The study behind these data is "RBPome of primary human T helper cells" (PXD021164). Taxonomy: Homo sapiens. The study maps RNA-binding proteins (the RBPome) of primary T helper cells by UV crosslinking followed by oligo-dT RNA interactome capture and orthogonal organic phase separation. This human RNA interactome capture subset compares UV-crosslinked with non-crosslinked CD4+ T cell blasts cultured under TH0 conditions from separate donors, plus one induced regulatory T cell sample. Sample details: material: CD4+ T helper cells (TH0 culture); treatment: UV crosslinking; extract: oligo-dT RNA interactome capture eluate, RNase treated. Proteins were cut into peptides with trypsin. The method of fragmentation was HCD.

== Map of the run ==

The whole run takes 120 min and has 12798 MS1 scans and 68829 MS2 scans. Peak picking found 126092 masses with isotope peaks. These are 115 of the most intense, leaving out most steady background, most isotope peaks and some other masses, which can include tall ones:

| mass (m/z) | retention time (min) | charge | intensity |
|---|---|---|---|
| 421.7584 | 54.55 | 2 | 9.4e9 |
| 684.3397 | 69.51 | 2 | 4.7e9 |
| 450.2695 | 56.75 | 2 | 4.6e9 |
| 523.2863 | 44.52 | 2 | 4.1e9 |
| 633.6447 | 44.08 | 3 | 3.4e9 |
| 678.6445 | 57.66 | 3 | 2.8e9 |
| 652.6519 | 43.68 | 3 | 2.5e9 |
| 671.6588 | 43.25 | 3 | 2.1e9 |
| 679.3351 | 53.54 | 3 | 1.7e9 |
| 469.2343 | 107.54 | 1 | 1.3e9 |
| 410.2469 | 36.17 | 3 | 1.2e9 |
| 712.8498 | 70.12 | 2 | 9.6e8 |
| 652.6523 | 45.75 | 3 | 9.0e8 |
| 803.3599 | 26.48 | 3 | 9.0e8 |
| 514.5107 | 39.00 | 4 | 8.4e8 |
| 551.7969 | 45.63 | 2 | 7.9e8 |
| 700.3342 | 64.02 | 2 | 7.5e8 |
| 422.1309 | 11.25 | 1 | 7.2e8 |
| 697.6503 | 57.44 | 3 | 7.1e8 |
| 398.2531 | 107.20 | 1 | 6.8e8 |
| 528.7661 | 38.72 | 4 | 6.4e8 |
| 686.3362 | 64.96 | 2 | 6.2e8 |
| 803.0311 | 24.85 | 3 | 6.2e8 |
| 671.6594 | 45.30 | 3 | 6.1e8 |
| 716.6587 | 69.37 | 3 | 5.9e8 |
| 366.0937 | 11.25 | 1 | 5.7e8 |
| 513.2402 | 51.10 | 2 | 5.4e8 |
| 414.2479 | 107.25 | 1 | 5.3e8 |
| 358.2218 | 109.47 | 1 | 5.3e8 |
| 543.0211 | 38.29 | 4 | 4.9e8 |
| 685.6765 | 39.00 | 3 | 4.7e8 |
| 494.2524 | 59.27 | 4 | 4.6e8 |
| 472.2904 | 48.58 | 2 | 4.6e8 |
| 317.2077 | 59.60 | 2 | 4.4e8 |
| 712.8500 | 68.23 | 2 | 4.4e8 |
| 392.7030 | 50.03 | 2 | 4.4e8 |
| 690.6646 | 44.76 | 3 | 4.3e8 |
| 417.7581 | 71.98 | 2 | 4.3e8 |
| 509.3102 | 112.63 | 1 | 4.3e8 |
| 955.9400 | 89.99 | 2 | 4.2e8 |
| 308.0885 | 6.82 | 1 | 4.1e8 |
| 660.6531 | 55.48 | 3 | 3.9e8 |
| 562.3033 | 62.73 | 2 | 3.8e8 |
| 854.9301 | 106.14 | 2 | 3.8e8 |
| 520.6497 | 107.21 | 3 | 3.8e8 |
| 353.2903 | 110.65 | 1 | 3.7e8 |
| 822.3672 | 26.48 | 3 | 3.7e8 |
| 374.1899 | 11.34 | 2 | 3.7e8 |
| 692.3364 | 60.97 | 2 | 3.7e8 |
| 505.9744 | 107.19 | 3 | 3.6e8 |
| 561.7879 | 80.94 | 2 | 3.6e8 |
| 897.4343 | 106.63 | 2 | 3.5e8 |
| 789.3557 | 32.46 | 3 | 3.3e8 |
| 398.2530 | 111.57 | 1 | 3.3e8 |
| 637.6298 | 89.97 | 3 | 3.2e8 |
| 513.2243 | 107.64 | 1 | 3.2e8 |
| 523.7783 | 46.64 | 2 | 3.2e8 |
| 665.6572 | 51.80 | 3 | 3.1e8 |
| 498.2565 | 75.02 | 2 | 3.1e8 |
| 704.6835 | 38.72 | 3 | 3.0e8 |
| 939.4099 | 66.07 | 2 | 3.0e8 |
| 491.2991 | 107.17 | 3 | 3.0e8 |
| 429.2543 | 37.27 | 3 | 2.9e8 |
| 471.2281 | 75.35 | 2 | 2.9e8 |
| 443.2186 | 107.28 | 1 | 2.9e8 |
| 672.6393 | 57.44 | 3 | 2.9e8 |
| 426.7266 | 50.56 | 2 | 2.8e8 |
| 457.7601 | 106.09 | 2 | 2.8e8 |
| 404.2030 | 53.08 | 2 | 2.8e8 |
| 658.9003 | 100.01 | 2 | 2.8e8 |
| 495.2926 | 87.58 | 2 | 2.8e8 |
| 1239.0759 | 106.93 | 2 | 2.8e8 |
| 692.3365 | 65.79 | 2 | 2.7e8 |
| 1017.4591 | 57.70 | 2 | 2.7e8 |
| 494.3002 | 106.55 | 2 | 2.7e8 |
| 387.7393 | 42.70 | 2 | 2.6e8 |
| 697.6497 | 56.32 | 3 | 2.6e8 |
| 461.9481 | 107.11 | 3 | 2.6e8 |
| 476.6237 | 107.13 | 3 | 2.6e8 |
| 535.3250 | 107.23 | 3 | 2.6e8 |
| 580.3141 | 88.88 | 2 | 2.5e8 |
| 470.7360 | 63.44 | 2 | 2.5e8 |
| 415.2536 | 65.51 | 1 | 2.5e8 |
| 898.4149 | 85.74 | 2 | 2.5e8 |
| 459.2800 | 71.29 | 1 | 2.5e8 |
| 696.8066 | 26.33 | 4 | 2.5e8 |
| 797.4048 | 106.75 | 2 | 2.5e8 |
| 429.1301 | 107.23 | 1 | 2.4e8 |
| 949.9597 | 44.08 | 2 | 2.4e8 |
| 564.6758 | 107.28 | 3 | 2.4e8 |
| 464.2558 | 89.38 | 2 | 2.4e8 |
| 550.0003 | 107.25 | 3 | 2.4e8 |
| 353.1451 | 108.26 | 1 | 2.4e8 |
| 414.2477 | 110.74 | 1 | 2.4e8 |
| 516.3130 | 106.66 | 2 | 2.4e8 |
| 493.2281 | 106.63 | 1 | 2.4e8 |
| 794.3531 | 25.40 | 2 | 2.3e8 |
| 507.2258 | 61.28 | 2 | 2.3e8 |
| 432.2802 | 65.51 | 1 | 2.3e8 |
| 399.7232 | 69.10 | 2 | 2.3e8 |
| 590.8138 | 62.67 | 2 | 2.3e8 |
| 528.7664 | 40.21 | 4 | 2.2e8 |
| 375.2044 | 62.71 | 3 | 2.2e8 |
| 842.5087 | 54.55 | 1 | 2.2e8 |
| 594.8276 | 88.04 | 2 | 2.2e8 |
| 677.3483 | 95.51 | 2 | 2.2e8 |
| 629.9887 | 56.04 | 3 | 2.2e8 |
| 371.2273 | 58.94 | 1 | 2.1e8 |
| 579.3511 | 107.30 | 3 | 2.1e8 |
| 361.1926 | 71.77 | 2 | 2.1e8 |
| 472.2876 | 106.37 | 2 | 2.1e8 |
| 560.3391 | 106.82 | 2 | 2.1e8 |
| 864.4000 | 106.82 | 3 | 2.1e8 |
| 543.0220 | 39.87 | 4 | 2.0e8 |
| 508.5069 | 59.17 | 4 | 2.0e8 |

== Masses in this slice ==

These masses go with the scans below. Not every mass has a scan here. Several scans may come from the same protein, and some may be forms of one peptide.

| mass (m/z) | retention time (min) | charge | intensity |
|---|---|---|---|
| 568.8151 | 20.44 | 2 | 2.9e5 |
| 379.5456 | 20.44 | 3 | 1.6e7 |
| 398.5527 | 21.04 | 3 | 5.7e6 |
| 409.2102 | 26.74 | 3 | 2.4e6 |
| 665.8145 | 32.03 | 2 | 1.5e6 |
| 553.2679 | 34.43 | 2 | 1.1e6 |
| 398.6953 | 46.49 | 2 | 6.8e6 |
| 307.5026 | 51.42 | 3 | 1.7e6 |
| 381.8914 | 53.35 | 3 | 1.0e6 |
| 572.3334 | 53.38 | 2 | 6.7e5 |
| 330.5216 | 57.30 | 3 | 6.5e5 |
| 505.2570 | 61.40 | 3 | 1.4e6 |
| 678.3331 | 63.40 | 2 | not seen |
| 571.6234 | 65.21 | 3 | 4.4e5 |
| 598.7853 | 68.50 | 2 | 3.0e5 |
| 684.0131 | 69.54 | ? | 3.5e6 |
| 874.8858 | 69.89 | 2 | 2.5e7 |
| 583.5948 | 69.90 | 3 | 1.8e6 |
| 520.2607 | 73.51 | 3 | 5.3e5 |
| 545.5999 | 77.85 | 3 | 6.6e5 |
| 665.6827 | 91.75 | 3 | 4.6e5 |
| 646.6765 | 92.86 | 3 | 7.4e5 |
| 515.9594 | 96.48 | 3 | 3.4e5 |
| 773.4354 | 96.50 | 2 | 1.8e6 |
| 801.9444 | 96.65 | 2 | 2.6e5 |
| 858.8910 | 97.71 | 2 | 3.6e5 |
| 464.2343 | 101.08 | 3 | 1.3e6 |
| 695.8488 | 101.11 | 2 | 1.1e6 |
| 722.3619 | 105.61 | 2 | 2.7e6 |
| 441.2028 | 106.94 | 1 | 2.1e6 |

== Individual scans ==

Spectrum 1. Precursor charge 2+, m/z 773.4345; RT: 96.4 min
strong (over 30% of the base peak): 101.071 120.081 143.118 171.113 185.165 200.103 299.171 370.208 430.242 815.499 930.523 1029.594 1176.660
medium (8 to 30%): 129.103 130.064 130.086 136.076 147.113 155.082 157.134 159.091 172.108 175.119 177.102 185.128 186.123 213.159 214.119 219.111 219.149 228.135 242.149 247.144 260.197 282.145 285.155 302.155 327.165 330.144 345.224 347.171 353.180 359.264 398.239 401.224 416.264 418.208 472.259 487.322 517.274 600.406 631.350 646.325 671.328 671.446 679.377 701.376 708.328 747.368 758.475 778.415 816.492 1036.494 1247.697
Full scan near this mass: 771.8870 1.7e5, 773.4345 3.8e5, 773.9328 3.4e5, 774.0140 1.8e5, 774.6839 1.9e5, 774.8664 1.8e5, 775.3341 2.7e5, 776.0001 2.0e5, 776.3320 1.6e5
Ranked matches:
* AVQAFVDGSAIQVLK, probability 0.99
Source protein: SPATS2-like protein (SPATS2L, Q9NUQ6)
Fragment annotation: 147.11 is y1, 260.20 is y2, 359.26 is y3, 487.32 is y4, 600.41 is y5, 671.45 is y6, 758.48 is y7, 815.50 is y8, 930.52 is y9, 1029.59 is y10, 1176.66 is y11, 1247.70 is y12, 171.11 is b2, 299.17 is b3, 370.21 is b4, 517.27 is b5, 129.10 is y1-H2O, 130.09 is y1-NH3, 679.38 is y13-H2O^2, 282.15 is b3-NH3, 353.18 is b4-NH3, 143.12 is a2, 157.13 is internal AI-CO, 172.11 is internal QA-CO, 185.13 is internal AI, 185.17 is internal VL-CO, 200.10 is internal QA, 213.16 is internal VL, 219.11 is internal AF, 219.15 is internal FV-CO, 228.14 is internal VQ, 242.15 is internal IQ, 247.14 is internal FV, 347.17 is internal QAF, 101.07 is immonium Q, 120.08 is immonium F

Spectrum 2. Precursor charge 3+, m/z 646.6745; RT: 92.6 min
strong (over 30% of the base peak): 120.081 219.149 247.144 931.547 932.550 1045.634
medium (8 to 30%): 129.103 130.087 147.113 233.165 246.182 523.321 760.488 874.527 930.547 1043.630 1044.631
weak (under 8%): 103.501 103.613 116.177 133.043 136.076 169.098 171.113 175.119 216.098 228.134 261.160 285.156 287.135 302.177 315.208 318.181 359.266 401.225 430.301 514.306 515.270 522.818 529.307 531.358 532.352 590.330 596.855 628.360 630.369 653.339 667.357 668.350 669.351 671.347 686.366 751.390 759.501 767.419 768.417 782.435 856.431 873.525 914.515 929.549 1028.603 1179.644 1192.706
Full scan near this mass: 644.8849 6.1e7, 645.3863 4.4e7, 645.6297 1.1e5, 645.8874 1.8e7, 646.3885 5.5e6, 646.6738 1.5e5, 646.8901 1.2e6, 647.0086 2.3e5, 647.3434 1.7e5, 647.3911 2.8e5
Ranked matches:
* TPC[Carbamidomethyl]SSLLPLLNAHAATSGK, probability 0.60
* another sequence or form, probability 0.40
Source protein: SPATS2-like protein (SPATS2L, Q9NUQ6), if the peptide is right
Fragment annotation: 147.11 is y1, 671.35 is y7, 1179.64 is y12, 590.33 is y12^2, 856.43 is b8, 129.10 is y1-H2O, 130.09 is y1-NH3, 653.34 is y7-H2O, 171.11 is a2, 133.04 is immonium C(cam)

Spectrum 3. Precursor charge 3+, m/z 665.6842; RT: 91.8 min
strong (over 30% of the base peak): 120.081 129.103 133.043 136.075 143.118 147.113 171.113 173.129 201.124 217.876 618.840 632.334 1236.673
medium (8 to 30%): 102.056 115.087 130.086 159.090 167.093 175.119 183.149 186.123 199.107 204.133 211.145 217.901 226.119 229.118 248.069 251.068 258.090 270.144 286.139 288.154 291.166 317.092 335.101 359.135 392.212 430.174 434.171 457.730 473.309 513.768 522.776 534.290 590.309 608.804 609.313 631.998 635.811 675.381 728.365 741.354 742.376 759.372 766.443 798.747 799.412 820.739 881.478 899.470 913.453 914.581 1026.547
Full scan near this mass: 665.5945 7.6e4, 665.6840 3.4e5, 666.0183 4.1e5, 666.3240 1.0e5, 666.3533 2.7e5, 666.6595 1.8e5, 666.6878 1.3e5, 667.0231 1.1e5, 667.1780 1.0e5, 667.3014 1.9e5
Ranked matches:
* TPC[Carbamidomethyl]SSLLPLLNAH[Carbamidomethyl]AATSGK, probability 0.90
Source protein: SPATS2-like protein (SPATS2L, Q9NUQ6)
Fragment annotation: 147.11 is y1, 204.13 is y2, 291.17 is y3, 392.21 is y4, 534.29 is y6, 728.37 is y7, 799.41 is y8, 913.45 is y9, 1026.55 is y10, 513.77 is y10^2, 1236.67 is y12, 618.84 is y12^2, 675.38 is y13^2, 632.00 is y18^3, 199.11 is b2, 359.14 is b3, 759.37 is b7, 129.10 is y1-H2O, 130.09 is y1-NH3, 186.12 is y2-H2O, 766.44 is y15-H2O^2, 741.35 is b7-H2O, 171.11 is a2, 270.14 is internal SSL-H2O, 288.15 is internal SSL, 317.09 is internal C[Carbamidomethyl]SS-H2O, 335.10 is internal C[Carbamidomethyl]SS, 133.04 is immonium C(cam), 632.33 is y18^3 iso1

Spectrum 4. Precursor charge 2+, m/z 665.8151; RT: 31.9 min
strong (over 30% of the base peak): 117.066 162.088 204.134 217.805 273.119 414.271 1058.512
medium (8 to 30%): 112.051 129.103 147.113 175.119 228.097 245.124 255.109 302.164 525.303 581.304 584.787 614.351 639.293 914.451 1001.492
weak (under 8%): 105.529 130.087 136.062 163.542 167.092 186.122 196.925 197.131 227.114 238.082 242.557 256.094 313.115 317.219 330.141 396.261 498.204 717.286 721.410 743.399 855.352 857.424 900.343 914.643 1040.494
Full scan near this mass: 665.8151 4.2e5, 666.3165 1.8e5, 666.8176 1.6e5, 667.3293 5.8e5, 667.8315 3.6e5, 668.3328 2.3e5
Ranked matches:
* [Carbamidomethyl]-SQGSGNEAEPLGK, probability 0.60
* another sequence or form, probability 0.40
Source protein: SPATS2-like protein (SPATS2L, Q9NUQ6), if the peptide is right
Fragment annotation: 147.11 is y1, 204.13 is y2, 317.22 is y3, 414.27 is y4, 614.35 is y6, 743.40 is y7, 914.45 is y9, 1001.49 is y10, 1058.51 is y11, 273.12 is b2, 330.14 is b3, 717.29 is b7, 129.10 is y1-H2O, 130.09 is y1-NH3, 186.12 is y2-H2O, 396.26 is y4-H2O, 525.30 is y5-H2O, 1040.49 is y11-H2O, 584.79 is y12-H2O^2, 255.11 is b2-H2O, 256.09 is b2-NH3, 313.12 is b3-NH3, 117.07 is a1, 245.12 is a2

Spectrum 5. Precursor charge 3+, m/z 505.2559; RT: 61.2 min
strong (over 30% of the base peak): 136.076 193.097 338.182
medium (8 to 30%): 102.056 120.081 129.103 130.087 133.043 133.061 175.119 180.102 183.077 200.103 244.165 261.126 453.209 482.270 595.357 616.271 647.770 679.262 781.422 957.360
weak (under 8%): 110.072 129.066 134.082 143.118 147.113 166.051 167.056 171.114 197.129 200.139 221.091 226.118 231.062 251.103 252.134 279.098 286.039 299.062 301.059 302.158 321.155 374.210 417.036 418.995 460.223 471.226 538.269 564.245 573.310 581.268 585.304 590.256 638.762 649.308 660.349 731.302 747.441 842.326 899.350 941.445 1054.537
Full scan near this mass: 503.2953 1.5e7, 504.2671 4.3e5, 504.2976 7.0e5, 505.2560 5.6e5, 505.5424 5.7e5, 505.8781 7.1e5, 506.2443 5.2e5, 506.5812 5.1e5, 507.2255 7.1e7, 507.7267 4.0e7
Ranked matches:
* AQIM[Oxidation]LC[Carbamidomethyl]GEITHPK, probability 0.99
Source protein: SPATS2-like protein (SPATS2L, Q9NUQ6)
Fragment annotation: 147.11 is y1, 244.17 is y2, 482.27 is y4, 595.36 is y5, 781.42 is y7, 941.45 is y8, 471.23 is y8^2, 1054.54 is y9, 200.10 is b2, 460.22 is b4, 573.31 is b5, 129.10 is y1-H2O, 130.09 is y1-NH3, 183.08 is b2-NH3, 102.06 is immonium E, 110.07 is immonium H, 133.04 is immonium C(cam)

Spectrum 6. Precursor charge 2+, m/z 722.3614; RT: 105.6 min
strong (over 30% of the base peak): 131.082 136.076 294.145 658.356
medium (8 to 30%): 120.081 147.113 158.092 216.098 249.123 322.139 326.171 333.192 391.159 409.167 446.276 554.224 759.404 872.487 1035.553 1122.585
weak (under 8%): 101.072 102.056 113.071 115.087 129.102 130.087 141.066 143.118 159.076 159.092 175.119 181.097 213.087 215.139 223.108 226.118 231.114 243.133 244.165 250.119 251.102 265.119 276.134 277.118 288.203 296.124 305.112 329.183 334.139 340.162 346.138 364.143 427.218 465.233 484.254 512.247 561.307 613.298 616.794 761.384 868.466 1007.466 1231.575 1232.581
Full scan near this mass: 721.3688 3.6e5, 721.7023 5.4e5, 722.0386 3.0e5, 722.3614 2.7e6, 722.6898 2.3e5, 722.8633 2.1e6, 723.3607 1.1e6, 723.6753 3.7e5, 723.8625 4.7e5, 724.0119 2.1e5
Ranked matches:
* [Carbamidomethyl]-TYSYLTPDLWK, probability 0.80
* another sequence or form, probability 0.20
Source protein: Small ribosomal subunit protein uS5 (RPS2, P15880), if the peptide is right
Fragment annotation: 147.11 is y1, 333.19 is y2, 446.28 is y3, 561.31 is y4, 658.36 is y5, 759.40 is y6, 872.49 is y7, 1035.55 is y8, 1122.59 is y9, 159.08 is b1, 322.14 is b2, 409.17 is b3, 129.10 is y1-H2O, 130.09 is y1-NH3, 391.16 is b3-H2O, 554.22 is b4-H2O, 131.08 is a1, 294.15 is a2, 213.09 is internal PD, 215.14 is internal LT, 223.11 is internal YS-CO, 251.10 is internal YS, 326.17 is internal PDL, 427.22 is internal LTPD, 465.23 is internal SYLT, 512.25 is internal PDLW, 136.08 is immonium Y, 159.09 is immonium W

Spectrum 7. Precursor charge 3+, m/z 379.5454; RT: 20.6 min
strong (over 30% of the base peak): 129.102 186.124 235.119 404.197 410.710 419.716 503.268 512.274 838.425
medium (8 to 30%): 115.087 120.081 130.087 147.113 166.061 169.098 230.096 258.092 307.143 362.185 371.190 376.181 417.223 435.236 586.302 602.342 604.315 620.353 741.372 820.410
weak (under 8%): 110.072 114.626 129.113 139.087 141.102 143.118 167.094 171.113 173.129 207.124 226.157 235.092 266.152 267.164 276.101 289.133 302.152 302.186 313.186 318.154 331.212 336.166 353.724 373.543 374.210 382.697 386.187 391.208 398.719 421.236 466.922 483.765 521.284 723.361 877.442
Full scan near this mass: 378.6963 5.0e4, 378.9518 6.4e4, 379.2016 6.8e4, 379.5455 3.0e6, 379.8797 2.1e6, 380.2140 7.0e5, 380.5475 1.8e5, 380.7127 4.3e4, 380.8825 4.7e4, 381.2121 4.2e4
Ranked matches:
* IGKPHTVPC[Carbamidomethyl]K, probability 0.99
Source protein: Small ribosomal subunit protein uS5 (RPS2, P15880)
Fragment annotation: 147.11 is y1, 307.14 is y2, 404.20 is y3, 503.27 is y4, 604.32 is y5, 741.37 is y6, 371.19 is y6^2, 838.43 is y7, 419.72 is y7^2, 483.77 is y8^2, 512.27 is y9^2, 171.11 is b2, 267.16 is b5^2, 129.10 is y1-H2O, 130.09 is y1-NH3, 289.13 is y2-H2O, 386.19 is y3-H2O, 586.30 is y5-H2O, 723.36 is y6-H2O, 362.19 is y6-H2O^2, 820.41 is y7-H2O, 410.71 is y7-H2O^2, 141.10 is b3-H2O^2, 143.12 is a2, 373.54 is parent-H2O^3, 186.12 is internal GK, 207.12 is internal PH-CO, 226.16 is internal KP, 230.10 is internal PC[Carbamidomethyl]-CO, 235.12 is internal PH, 258.09 is internal PC[Carbamidomethyl], 318.15 is internal PHT-H2O, 336.17 is internal PHT, 435.24 is internal PHTV, 110.07 is immonium H

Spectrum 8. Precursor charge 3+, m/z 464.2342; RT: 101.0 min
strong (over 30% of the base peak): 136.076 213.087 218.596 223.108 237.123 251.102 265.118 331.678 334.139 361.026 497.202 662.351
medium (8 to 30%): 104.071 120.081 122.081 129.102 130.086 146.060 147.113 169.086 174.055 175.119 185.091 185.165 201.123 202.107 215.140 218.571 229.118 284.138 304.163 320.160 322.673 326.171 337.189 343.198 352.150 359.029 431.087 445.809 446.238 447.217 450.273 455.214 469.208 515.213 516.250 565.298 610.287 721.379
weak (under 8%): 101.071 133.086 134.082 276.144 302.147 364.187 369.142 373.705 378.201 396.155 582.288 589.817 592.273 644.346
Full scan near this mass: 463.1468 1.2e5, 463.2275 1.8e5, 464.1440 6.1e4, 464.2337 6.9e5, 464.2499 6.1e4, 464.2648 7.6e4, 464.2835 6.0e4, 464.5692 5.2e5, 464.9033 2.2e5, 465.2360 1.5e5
Ranked matches:
* TYSYLTPDLW[Trp->Kynurenin]K, probability 0.90
Source protein: Small ribosomal subunit protein uS5 (RPS2, P15880)
Fragment annotation: 147.11 is y1, 337.19 is y2, 450.27 is y3, 565.30 is y4, 662.35 is y5, 331.68 is y5^2, 265.12 is b2, 352.15 is b3, 515.21 is b4, 129.10 is y1-H2O, 130.09 is y1-NH3, 320.16 is y2-NH3, 644.35 is y5-H2O, 322.67 is y5-H2O^2, 334.14 is b3-H2O, 497.20 is b4-H2O, 610.29 is b5-H2O, 237.12 is a2, 185.09 is internal PD-CO, 201.12 is internal DL-CO, 213.09 is internal PD, 215.14 is internal LT, 223.11 is internal YS-CO, 229.12 is internal DL, 251.10 is internal YS, 304.16 is internal LW[Trp->Kynurenin], 326.17 is internal PDL, 364.19 is internal SYL, 378.20 is internal YLT, 136.08 is immonium Y

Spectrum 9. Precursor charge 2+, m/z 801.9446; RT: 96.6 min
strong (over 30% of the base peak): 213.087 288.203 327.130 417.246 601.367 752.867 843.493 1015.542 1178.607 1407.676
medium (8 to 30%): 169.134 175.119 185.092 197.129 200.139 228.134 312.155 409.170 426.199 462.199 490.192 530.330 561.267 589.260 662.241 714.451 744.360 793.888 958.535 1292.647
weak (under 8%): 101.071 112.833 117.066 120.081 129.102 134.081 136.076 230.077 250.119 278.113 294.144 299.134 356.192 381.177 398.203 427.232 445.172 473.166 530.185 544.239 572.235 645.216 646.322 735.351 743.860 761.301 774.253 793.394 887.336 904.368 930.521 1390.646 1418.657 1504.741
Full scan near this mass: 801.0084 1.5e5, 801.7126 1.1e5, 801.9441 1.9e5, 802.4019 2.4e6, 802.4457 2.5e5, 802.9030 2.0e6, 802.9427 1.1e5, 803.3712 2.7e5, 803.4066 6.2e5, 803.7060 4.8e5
Ranked matches: unknown

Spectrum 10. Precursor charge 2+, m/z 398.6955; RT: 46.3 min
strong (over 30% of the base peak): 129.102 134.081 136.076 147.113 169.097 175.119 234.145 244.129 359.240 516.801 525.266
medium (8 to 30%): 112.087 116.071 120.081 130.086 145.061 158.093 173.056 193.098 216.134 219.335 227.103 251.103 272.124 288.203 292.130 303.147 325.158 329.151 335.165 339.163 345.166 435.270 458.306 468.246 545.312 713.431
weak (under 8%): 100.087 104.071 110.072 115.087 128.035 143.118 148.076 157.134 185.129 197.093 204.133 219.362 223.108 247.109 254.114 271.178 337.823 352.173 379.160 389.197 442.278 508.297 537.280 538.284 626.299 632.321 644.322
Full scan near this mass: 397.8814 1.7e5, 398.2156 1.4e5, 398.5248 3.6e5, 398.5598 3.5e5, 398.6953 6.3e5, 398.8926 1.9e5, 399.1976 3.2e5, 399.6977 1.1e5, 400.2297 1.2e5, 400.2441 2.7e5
Ranked matches:
* [Carbamidomethyl]-DVGAYSK, probability 0.65
* D[Carbamidomethyl]VGAYSK, probability 0.25
Too few site-determining ions to place the modification firmly.
Source protein: Plectin (PLEC, Q15149)
Fragment annotation for the leading candidate: 147.11 is y1, 234.15 is y2, 468.25 is y4, 525.27 is y5, 173.06 is b1, 272.12 is b2, 129.10 is y1-H2O, 130.09 is y1-NH3, 216.13 is y2-H2O, 254.11 is b2-H2O, 145.06 is a1, 244.13 is a2, 223.11 is internal YS-CO, 251.10 is internal YS, 292.13 is internal GAY, 379.16 is internal GAYS, 136.08 is immonium Y

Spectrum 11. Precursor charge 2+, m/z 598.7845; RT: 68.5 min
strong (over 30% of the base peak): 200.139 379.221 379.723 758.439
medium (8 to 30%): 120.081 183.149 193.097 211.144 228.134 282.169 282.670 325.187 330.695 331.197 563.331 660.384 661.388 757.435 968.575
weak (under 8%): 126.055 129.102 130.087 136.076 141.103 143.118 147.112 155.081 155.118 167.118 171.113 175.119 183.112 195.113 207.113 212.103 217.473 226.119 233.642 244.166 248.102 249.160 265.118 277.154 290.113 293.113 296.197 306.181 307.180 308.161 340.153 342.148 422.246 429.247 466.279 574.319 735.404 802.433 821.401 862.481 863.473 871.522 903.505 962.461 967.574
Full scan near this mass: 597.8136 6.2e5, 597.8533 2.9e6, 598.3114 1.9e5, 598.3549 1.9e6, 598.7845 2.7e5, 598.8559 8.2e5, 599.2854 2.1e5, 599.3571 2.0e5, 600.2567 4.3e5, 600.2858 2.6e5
Ranked matches:
* FSC[Carbamidomethyl]DIE[Carbamidomethyl]QLK, probability 0.35
* another sequence or form, probability 0.65
Source protein: SPATS2-like protein (SPATS2L, Q9NUQ6), if the peptide is right
Fragment annotation: 147.11 is y1, 574.32 is y4, 802.43 is y6, 962.46 is y7, 129.10 is y1-H2O, 130.09 is y1-NH3, 207.11 is a2, 120.08 is immonium F

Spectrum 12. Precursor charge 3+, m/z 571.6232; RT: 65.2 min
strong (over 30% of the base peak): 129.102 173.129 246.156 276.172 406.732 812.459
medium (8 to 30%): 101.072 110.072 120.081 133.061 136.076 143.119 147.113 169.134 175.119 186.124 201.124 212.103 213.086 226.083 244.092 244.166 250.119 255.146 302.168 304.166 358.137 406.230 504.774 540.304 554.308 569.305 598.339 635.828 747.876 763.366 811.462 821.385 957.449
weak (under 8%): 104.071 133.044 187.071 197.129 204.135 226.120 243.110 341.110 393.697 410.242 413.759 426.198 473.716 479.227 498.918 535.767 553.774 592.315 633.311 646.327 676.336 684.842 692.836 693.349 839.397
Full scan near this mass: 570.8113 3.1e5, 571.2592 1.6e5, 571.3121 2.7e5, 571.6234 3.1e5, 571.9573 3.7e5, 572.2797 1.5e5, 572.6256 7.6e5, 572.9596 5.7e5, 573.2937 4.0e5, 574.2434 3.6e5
Ranked matches:
* SIQNSLLGHSSVEDAR, probability 0.99
Source protein: Interferon-stimulated gene 20 kDa protein (ISG20, Q96AZ6)
Fragment annotation: 175.12 is y1, 246.16 is y2, 676.34 is y6, 763.37 is y7, 957.45 is y9, 479.23 is y9^2, 535.77 is y10^2, 592.32 is y11^2, 635.83 is y12^2, 692.84 is y13^2, 201.12 is b2, 747.88 is y14-H2O^2, 426.20 is b4-NH3, 553.77 is b11-H2O^2, 173.13 is a2, 101.07 is immonium Q, 110.07 is immonium H

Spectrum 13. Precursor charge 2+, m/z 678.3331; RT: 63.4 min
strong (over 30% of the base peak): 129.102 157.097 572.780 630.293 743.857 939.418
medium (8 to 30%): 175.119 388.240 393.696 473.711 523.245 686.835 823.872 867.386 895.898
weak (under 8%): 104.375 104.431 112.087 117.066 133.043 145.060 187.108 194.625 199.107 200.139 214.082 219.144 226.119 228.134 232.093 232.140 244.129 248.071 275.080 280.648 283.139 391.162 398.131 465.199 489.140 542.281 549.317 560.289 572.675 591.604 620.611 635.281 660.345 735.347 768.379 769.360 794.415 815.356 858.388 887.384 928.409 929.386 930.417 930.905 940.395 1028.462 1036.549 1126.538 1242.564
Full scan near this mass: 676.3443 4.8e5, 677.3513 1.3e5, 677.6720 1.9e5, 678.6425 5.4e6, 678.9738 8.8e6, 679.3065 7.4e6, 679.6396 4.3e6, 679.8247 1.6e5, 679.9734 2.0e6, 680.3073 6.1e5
Ranked matches:
* ATM[Oxidation]ELYQISQR, probability 0.85
* another sequence or form, probability 0.15
Source protein: Interferon-stimulated gene 20 kDa protein (ISG20, Q96AZ6)
Fragment annotation: 175.12 is y1, 794.42 is y6, 1036.55 is y8, 112.09 is immonium R-NH3

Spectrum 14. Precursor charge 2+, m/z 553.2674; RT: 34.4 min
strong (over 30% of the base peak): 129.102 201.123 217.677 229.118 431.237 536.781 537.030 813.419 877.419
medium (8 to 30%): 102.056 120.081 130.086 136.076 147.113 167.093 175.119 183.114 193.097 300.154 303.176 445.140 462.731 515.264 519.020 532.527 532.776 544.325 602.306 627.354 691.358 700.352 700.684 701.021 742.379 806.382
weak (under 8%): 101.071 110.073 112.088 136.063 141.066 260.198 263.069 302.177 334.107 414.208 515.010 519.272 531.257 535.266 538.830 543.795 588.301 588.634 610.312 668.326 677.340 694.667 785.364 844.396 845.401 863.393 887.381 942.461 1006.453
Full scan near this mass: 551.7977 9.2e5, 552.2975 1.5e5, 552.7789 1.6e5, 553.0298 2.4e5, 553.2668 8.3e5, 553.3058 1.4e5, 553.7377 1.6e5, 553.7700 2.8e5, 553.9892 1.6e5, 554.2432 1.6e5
Ranked matches:
* VEADM[Oxidation]IQQR, probability 0.99
Source protein: Small ribosomal subunit protein uS5m (MRPS5, P82675)
Fragment annotation: 175.12 is y1, 303.18 is y2, 431.24 is y3, 544.33 is y4, 691.36 is y5, 806.38 is y6, 877.42 is y7, 1006.45 is y8, 229.12 is b2, 300.15 is b3, 414.21 is y3-NH3, 627.35 is y5-CH4SO, 742.38 is y6-CH4SO, 813.42 is y7-CH4SO, 942.46 is y8-CH4SO, 785.36 is b7-H2O, 201.12 is a2, 334.11 is internal ADM[Oxidation], 101.07 is immonium Q, 102.06 is immonium E, 112.09 is immonium R-NH3

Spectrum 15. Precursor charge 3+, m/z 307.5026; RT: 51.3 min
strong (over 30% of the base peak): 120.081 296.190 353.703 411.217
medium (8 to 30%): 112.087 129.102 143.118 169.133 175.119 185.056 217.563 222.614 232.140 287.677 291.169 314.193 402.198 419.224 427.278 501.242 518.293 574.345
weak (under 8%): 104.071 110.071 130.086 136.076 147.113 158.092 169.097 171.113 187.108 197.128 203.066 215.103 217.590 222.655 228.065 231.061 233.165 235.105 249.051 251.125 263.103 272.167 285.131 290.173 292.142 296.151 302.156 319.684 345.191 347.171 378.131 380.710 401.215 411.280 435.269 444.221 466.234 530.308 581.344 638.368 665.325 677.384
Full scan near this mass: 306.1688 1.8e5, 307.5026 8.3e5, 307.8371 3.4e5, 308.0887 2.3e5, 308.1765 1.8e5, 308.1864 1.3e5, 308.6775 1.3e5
Ranked matches:
* VDDFLRR, probability 0.99
Source protein: YTH domain-containing protein 1 (YTHDC1, Q96MU7)
Fragment annotation: 175.12 is y1, 222.66 is y3^2, 296.19 is y4^2, 353.70 is y5^2, 411.22 is y6^2, 215.10 is b2, 158.09 is y1-NH3, 314.19 is y2-NH3, 427.28 is y3-NH3, 574.35 is y4-NH3, 287.68 is y4-NH3^2, 345.19 is y5-NH3^2, 187.11 is a2, 203.07 is internal DD-CO, 231.06 is internal DD, 235.11 is internal DF-CO, 263.10 is internal DF, 378.13 is internal DDF, 112.09 is immonium R-NH3, 120.08 is immonium F

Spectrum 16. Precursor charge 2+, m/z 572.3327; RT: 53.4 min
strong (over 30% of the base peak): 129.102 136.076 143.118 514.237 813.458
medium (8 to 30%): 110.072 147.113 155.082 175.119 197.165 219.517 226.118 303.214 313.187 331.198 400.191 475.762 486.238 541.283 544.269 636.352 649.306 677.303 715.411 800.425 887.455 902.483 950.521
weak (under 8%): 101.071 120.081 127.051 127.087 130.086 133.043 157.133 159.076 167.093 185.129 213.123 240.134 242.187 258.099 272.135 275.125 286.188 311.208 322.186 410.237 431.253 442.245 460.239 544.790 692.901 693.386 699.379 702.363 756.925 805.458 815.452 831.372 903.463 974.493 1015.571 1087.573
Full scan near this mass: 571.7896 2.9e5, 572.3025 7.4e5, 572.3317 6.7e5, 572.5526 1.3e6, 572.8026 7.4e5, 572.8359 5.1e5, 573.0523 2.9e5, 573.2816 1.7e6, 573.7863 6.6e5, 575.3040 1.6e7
Ranked matches:
* KISILEEPSK, probability 0.99
Source protein: SPATS2-like protein (SPATS2L, Q9NUQ6)
Fragment annotation: 147.11 is y1, 331.20 is y3, 460.24 is y4, 702.36 is y6, 815.45 is y7, 902.48 is y8, 1015.57 is y9, 242.19 is b2, 129.10 is y1-H2O, 130.09 is y1-NH3, 313.19 is y3-H2O, 311.21 is b3-H2O
Another precursor seems to contribute: RDQNYPGAIAIHHPNVAEKR (4+), giving 175.12 is y1, 272.14 is b2, 303.21 is y2, 400.19 is b3, 514.24 is b4, 677.30 is b5, 813.46 is y7, 831.37 is b7, 950.52 is y8, 1087.57 is y9

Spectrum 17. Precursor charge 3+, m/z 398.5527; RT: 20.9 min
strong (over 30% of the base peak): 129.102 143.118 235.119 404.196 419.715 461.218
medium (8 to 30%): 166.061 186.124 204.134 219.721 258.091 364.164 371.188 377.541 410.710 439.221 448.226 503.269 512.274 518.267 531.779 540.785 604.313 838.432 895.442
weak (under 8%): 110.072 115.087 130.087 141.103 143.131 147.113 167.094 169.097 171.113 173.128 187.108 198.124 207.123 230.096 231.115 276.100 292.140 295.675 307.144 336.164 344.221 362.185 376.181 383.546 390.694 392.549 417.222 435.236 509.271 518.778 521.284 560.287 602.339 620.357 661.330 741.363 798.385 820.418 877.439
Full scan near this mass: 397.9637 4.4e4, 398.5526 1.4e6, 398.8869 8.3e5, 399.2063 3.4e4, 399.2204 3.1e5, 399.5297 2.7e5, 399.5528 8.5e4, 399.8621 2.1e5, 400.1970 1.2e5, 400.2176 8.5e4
Relative to scan 7, the neutral mass is about 57.02 Da heavier. Shared peaks include scan 7's b2, y1, y2, y3, y4 and y5. Shifted by that mass, divided by the ion's charge: that scan's b5^2 to 295.68, y6 to 798.39, y7 to 895.44, y7^2 to 448.23, y8^2 to 512.27.
Ranked matches:
* IGKPH[Carbamidomethyl]TVPC[Carbamidomethyl]K, probability 0.65
* IGK[Carbamidomethyl]PHTVPC[Carbamidomethyl]K, probability 0.10
* another sequence or form, probability 0.25
Too few site-determining ions to place the modification firmly.
Source protein: Small ribosomal subunit protein uS5 (RPS2, P15880), if the peptide is right
Fragment annotation for the leading candidate: 147.11 is y1, 307.14 is y2, 404.20 is y3, 503.27 is y4, 604.31 is y5, 798.39 is y6, 895.44 is y7, 448.23 is y7^2, 512.27 is y8^2, 540.79 is y9^2, 171.11 is b2, 295.68 is b5^2, 129.10 is y1-H2O, 130.09 is y1-NH3, 390.69 is y6-H2O^2, 877.44 is y7-H2O, 439.22 is y7-H2O^2, 531.78 is y9-H2O^2, 141.10 is b3-H2O^2, 143.12 is a2, 392.55 is parent-H2O^3, 186.12 is internal GK, 230.10 is internal PC[Carbamidomethyl]-CO, 258.09 is internal PC[Carbamidomethyl], 292.14 is internal PH[Carbamidomethyl], 521.28 is internal KPH[Carbamidomethyl]T, 110.07 is immonium H

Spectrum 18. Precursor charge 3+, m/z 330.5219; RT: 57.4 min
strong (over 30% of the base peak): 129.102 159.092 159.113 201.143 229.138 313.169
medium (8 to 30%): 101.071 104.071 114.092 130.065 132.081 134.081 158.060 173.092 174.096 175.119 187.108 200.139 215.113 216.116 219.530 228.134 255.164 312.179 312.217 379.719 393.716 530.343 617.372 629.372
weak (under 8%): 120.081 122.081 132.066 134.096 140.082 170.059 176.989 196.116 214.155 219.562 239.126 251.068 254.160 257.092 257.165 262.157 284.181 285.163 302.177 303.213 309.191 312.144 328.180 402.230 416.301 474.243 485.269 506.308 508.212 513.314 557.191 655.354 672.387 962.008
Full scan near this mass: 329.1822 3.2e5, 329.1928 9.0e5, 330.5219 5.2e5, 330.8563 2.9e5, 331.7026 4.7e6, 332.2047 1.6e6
Ranked matches:
* SVWSNLKR, probability 0.99
Source protein: Small ribosomal subunit protein uS5m (MRPS5, P82675)
Fragment annotation: 175.12 is y1, 303.21 is y2, 416.30 is y3, 530.34 is y4, 617.37 is y5, 309.19 is y5^2, 402.23 is y6^2, 187.11 is b2, 200.14 is y3-NH3^2, 513.31 is y4-NH3, 393.72 is y6-NH3^2, 159.11 is a2, 159.09 is immonium W

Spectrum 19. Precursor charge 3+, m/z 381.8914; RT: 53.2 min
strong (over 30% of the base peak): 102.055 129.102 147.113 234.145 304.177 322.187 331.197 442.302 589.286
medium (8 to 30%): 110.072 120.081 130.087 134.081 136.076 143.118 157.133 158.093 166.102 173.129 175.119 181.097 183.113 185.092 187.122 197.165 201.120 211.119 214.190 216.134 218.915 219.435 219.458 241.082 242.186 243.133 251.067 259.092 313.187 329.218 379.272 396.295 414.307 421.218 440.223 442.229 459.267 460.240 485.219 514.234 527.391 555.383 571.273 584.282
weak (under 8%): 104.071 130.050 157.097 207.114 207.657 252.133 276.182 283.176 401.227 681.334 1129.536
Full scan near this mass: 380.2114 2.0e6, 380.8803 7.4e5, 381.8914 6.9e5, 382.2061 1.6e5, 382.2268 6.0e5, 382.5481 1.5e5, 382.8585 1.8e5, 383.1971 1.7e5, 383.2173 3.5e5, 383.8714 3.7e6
Same neutral mass as scan 16, at another charge and at about the same time. The peaks in common include scan 16's b2, y1, y3 and y4.
Ranked matches:
* KISILEEPSK, probability 0.99
Source protein: SPATS2-like protein (SPATS2L, Q9NUQ6)
Fragment annotation: 147.11 is y1, 234.15 is y2, 331.20 is y3, 166.10 is y3^2, 460.24 is y4, 589.29 is y5, 242.19 is b2, 329.22 is b3, 442.30 is b4, 555.38 is b5, 129.10 is y1-H2O, 130.09 is y1-NH3, 216.13 is y2-H2O, 313.19 is y3-H2O, 157.10 is y3-H2O^2, 442.23 is y4-H2O, 571.27 is y5-H2O, 214.19 is a2, 414.31 is a4, 527.39 is a5, 102.06 is immonium E

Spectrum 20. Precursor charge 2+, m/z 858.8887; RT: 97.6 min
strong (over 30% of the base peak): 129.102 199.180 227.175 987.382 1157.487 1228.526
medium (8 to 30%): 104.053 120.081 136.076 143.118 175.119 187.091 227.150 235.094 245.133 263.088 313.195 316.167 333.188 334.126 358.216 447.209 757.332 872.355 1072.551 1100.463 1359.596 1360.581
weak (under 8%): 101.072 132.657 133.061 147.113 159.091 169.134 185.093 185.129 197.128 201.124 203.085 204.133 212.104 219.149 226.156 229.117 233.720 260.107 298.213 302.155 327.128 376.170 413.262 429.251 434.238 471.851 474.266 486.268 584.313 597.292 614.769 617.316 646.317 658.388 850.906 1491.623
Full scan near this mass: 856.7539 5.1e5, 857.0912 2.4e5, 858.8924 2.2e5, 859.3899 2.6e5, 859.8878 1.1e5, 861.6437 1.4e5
Ranked matches:
* LLMMAGIDDC[Carbamidomethyl]YTSAR, probability 0.99
Source protein: Small ribosomal subunit protein uS5 (RPS2, P15880)
Fragment annotation: 175.12 is y1, 333.19 is y3, 434.24 is y4, 597.29 is y5, 757.33 is y6, 872.36 is y7, 987.38 is y8, 1100.46 is y9, 1157.49 is y10, 1228.53 is y11, 614.77 is y11^2, 227.18 is b2, 358.22 is b3, 617.32 is b6, 199.18 is a2, 201.12 is internal ID-CO, 203.09 is internal MA, 229.12 is internal ID, 235.09 is internal MM-CO, 245.13 is internal LM, 260.11 is internal MAG, 263.09 is internal MM, 334.13 is internal MMA, 376.17 is internal LMM, 447.21 is internal LMMA, 104.05 is immonium M, 136.08 is immonium Y

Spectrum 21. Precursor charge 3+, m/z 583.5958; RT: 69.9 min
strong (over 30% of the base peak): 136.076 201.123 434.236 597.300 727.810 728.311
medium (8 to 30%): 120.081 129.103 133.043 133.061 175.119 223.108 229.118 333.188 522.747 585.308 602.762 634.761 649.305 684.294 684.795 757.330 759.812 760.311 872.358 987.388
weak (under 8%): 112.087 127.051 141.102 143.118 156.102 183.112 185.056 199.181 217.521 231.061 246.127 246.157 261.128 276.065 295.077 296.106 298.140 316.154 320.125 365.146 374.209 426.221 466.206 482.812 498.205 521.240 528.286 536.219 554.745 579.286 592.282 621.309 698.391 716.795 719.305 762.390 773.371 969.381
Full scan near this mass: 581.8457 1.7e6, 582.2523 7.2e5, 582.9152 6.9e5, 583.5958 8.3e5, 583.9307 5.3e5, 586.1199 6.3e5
Relative to scan 20, the neutral mass is about 32.00 Da heavier. Shared peaks include scan 20's y1, y3, y4, y5, y6, y7 and y8. Moved by the same mass: that scan's b6 to 649.31.
Ranked matches:
* LLM[Oxidation]M[Oxidation]AGIDDC[Carbamidomethyl]YTSAR, probability 0.99
Source protein: Small ribosomal subunit protein uS5 (RPS2, P15880)
Fragment annotation: 175.12 is y1, 246.16 is y2, 333.19 is y3, 434.24 is y4, 597.30 is y5, 757.33 is y6, 872.36 is y7, 987.39 is y8, 374.21 is b3, 592.28 is b5, 649.31 is b6, 762.39 is b7, 579.29 is y5-H2O, 969.38 is y8-H2O, 528.29 is b5-CH4SO, 585.31 is b6-CH4SO, 698.39 is b7-CH4SO, 199.18 is a2, 621.31 is a6, 112.09 is immonium R-NH3, 133.04 is immonium C(cam), 136.08 is immonium Y

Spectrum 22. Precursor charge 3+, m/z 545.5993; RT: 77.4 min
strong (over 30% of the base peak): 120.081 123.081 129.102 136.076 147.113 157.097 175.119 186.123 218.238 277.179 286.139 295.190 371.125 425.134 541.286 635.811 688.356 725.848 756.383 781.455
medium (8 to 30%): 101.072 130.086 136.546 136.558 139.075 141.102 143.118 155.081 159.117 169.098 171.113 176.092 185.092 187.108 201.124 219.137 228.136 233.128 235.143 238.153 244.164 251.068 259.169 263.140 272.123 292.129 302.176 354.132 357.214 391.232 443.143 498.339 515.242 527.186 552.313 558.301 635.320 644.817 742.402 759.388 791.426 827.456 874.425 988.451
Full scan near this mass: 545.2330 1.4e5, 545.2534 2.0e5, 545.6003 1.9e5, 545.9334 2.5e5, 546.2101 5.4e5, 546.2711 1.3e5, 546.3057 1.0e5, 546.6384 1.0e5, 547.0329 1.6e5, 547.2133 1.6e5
Ranked matches:
* LGDVYVNDAFGTAHR, probability 0.90
Source protein: Phosphoglycerate kinase 1 (PGK1, P00558) (or a close relative)
Fragment annotation: 175.12 is y1, 541.29 is y5, 688.36 is y6, 759.39 is y7, 874.43 is y8, 988.45 is y9, 171.11 is b2, 286.14 is b3, 143.12 is a2, 272.12 is internal GDV, 120.08 is immonium F, 136.08 is immonium Y

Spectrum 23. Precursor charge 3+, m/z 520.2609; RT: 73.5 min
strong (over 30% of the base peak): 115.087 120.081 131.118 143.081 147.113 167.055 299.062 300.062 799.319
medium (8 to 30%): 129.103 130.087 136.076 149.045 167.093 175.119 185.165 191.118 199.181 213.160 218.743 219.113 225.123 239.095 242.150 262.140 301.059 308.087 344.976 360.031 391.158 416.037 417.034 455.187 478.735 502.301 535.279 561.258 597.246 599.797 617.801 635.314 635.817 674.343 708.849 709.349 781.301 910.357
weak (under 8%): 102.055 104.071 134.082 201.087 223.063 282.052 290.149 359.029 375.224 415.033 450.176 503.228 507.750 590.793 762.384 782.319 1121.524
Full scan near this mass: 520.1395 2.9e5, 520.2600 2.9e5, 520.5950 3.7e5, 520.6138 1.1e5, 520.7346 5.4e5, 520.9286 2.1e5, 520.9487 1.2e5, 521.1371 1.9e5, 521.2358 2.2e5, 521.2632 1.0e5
Ranked matches:
* AAFAELH[Carbamidomethyl]NC[Carbamidomethyl]IIDK, probability 0.90
Source protein: SPATS2-like protein (SPATS2L, Q9NUQ6)
Fragment annotation: 147.11 is y1, 262.14 is y2, 375.22 is y3, 762.38 is y6, 478.74 is y7^2, 535.28 is y8^2, 599.80 is y9^2, 635.31 is y10^2, 708.85 is y11^2, 143.08 is b2, 290.15 is b3, 129.10 is y1-H2O, 130.09 is y1-NH3, 590.79 is y9-H2O^2, 115.09 is a2, 102.06 is immonium E, 120.08 is immonium F, 635.82 is y10^2 iso1, 709.35 is y11^2 iso1

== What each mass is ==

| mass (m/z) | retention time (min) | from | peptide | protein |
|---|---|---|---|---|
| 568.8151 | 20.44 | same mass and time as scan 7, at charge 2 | IGKPHTVPC[Carbamidomethyl]K | RPS2 |
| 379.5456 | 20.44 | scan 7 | IGKPHTVPC[Carbamidomethyl]K | RPS2 |
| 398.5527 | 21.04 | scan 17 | IGKPH[Carbamidomethyl]TVPC[Carbamidomethyl]K (uncertain) | RPS2, if the peptide is right |
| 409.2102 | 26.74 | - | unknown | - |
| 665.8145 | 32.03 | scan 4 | [Carbamidomethyl]-SQGSGNEAEPLGK (uncertain) | SPATS2L, if the peptide is right |
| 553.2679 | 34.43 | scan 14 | VEADM[Oxidation]IQQR | MRPS5 |
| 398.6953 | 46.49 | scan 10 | [Carbamidomethyl]-DVGAYSK (site uncertain) | PLEC |
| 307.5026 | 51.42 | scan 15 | VDDFLRR | YTHDC1 |
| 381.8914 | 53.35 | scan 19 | KISILEEPSK | SPATS2L |
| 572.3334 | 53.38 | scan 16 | KISILEEPSK | SPATS2L |
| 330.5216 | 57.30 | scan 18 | SVWSNLKR | MRPS5 |
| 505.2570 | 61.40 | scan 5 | AQIM[Oxidation]LC[Carbamidomethyl]GEITHPK | SPATS2L |
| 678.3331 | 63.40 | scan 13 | ATM[Oxidation]ELYQISQR | ISG20 |
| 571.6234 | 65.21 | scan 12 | SIQNSLLGHSSVEDAR | ISG20 |
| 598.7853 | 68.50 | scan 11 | FSC[Carbamidomethyl]DIE[Carbamidomethyl]QLK (only a guess) | SPATS2L, if the peptide is right |
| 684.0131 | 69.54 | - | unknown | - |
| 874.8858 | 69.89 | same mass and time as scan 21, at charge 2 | LLM[Oxidation]M[Oxidation]AGIDDC[Carbamidomethyl]YTSAR | RPS2 |
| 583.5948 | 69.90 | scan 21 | LLM[Oxidation]M[Oxidation]AGIDDC[Carbamidomethyl]YTSAR | RPS2 |
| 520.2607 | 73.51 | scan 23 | AAFAELH[Carbamidomethyl]NC[Carbamidomethyl]IIDK | SPATS2L |
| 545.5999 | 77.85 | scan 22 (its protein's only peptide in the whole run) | LGDVYVNDAFGTAHR | PGK1 (or a close relative) (rests on one peptide) |
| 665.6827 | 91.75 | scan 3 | TPC[Carbamidomethyl]SSLLPLLNAH[Carbamidomethyl]AATSGK | SPATS2L |
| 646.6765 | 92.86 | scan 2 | TPC[Carbamidomethyl]SSLLPLLNAHAATSGK (uncertain) | SPATS2L, if the peptide is right |
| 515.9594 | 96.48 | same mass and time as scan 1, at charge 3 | AVQAFVDGSAIQVLK | SPATS2L |
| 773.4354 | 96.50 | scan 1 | AVQAFVDGSAIQVLK | SPATS2L |
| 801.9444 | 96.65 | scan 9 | unknown | - |
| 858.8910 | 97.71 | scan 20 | LLMMAGIDDC[Carbamidomethyl]YTSAR | RPS2 |
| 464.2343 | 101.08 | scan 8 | TYSYLTPDLW[Trp->Kynurenin]K | RPS2 |
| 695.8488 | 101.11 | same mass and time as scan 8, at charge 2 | TYSYLTPDLW[Trp->Kynurenin]K | RPS2 |
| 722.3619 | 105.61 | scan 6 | [Carbamidomethyl]-TYSYLTPDLWK (uncertain) | RPS2, if the peptide is right |
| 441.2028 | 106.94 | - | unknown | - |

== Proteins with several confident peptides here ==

- Scans 1, 3, 5, 16, 19 and 23: 5 peptides of SPATS2-like protein (SPATS2L, Q9NUQ6). These scans cover residues 43-57, 133-142, 255-267, 346-358 and 365-383 of its 558 residues. Scans 2, 4 and 11 may belong here too.
- Scans 7, 8, 20 and 21: 3 peptides of Small ribosomal subunit protein uS5 (RPS2, P15880). These scans cover residues 174-183, 213-227 and 247-257 of its 293 residues. Scans 6 and 17 may belong here too.
- Scans 12 and 13: 2 peptides of Interferon-stimulated gene 20 kDa protein (ISG20, Q96AZ6). These scans cover residues 141-167 of its 181 residues.
- Scans 14 and 18: 2 peptides of Small ribosomal subunit protein uS5m (MRPS5, P82675). These scans cover residues 168-176 and 420-427 of its 430 residues.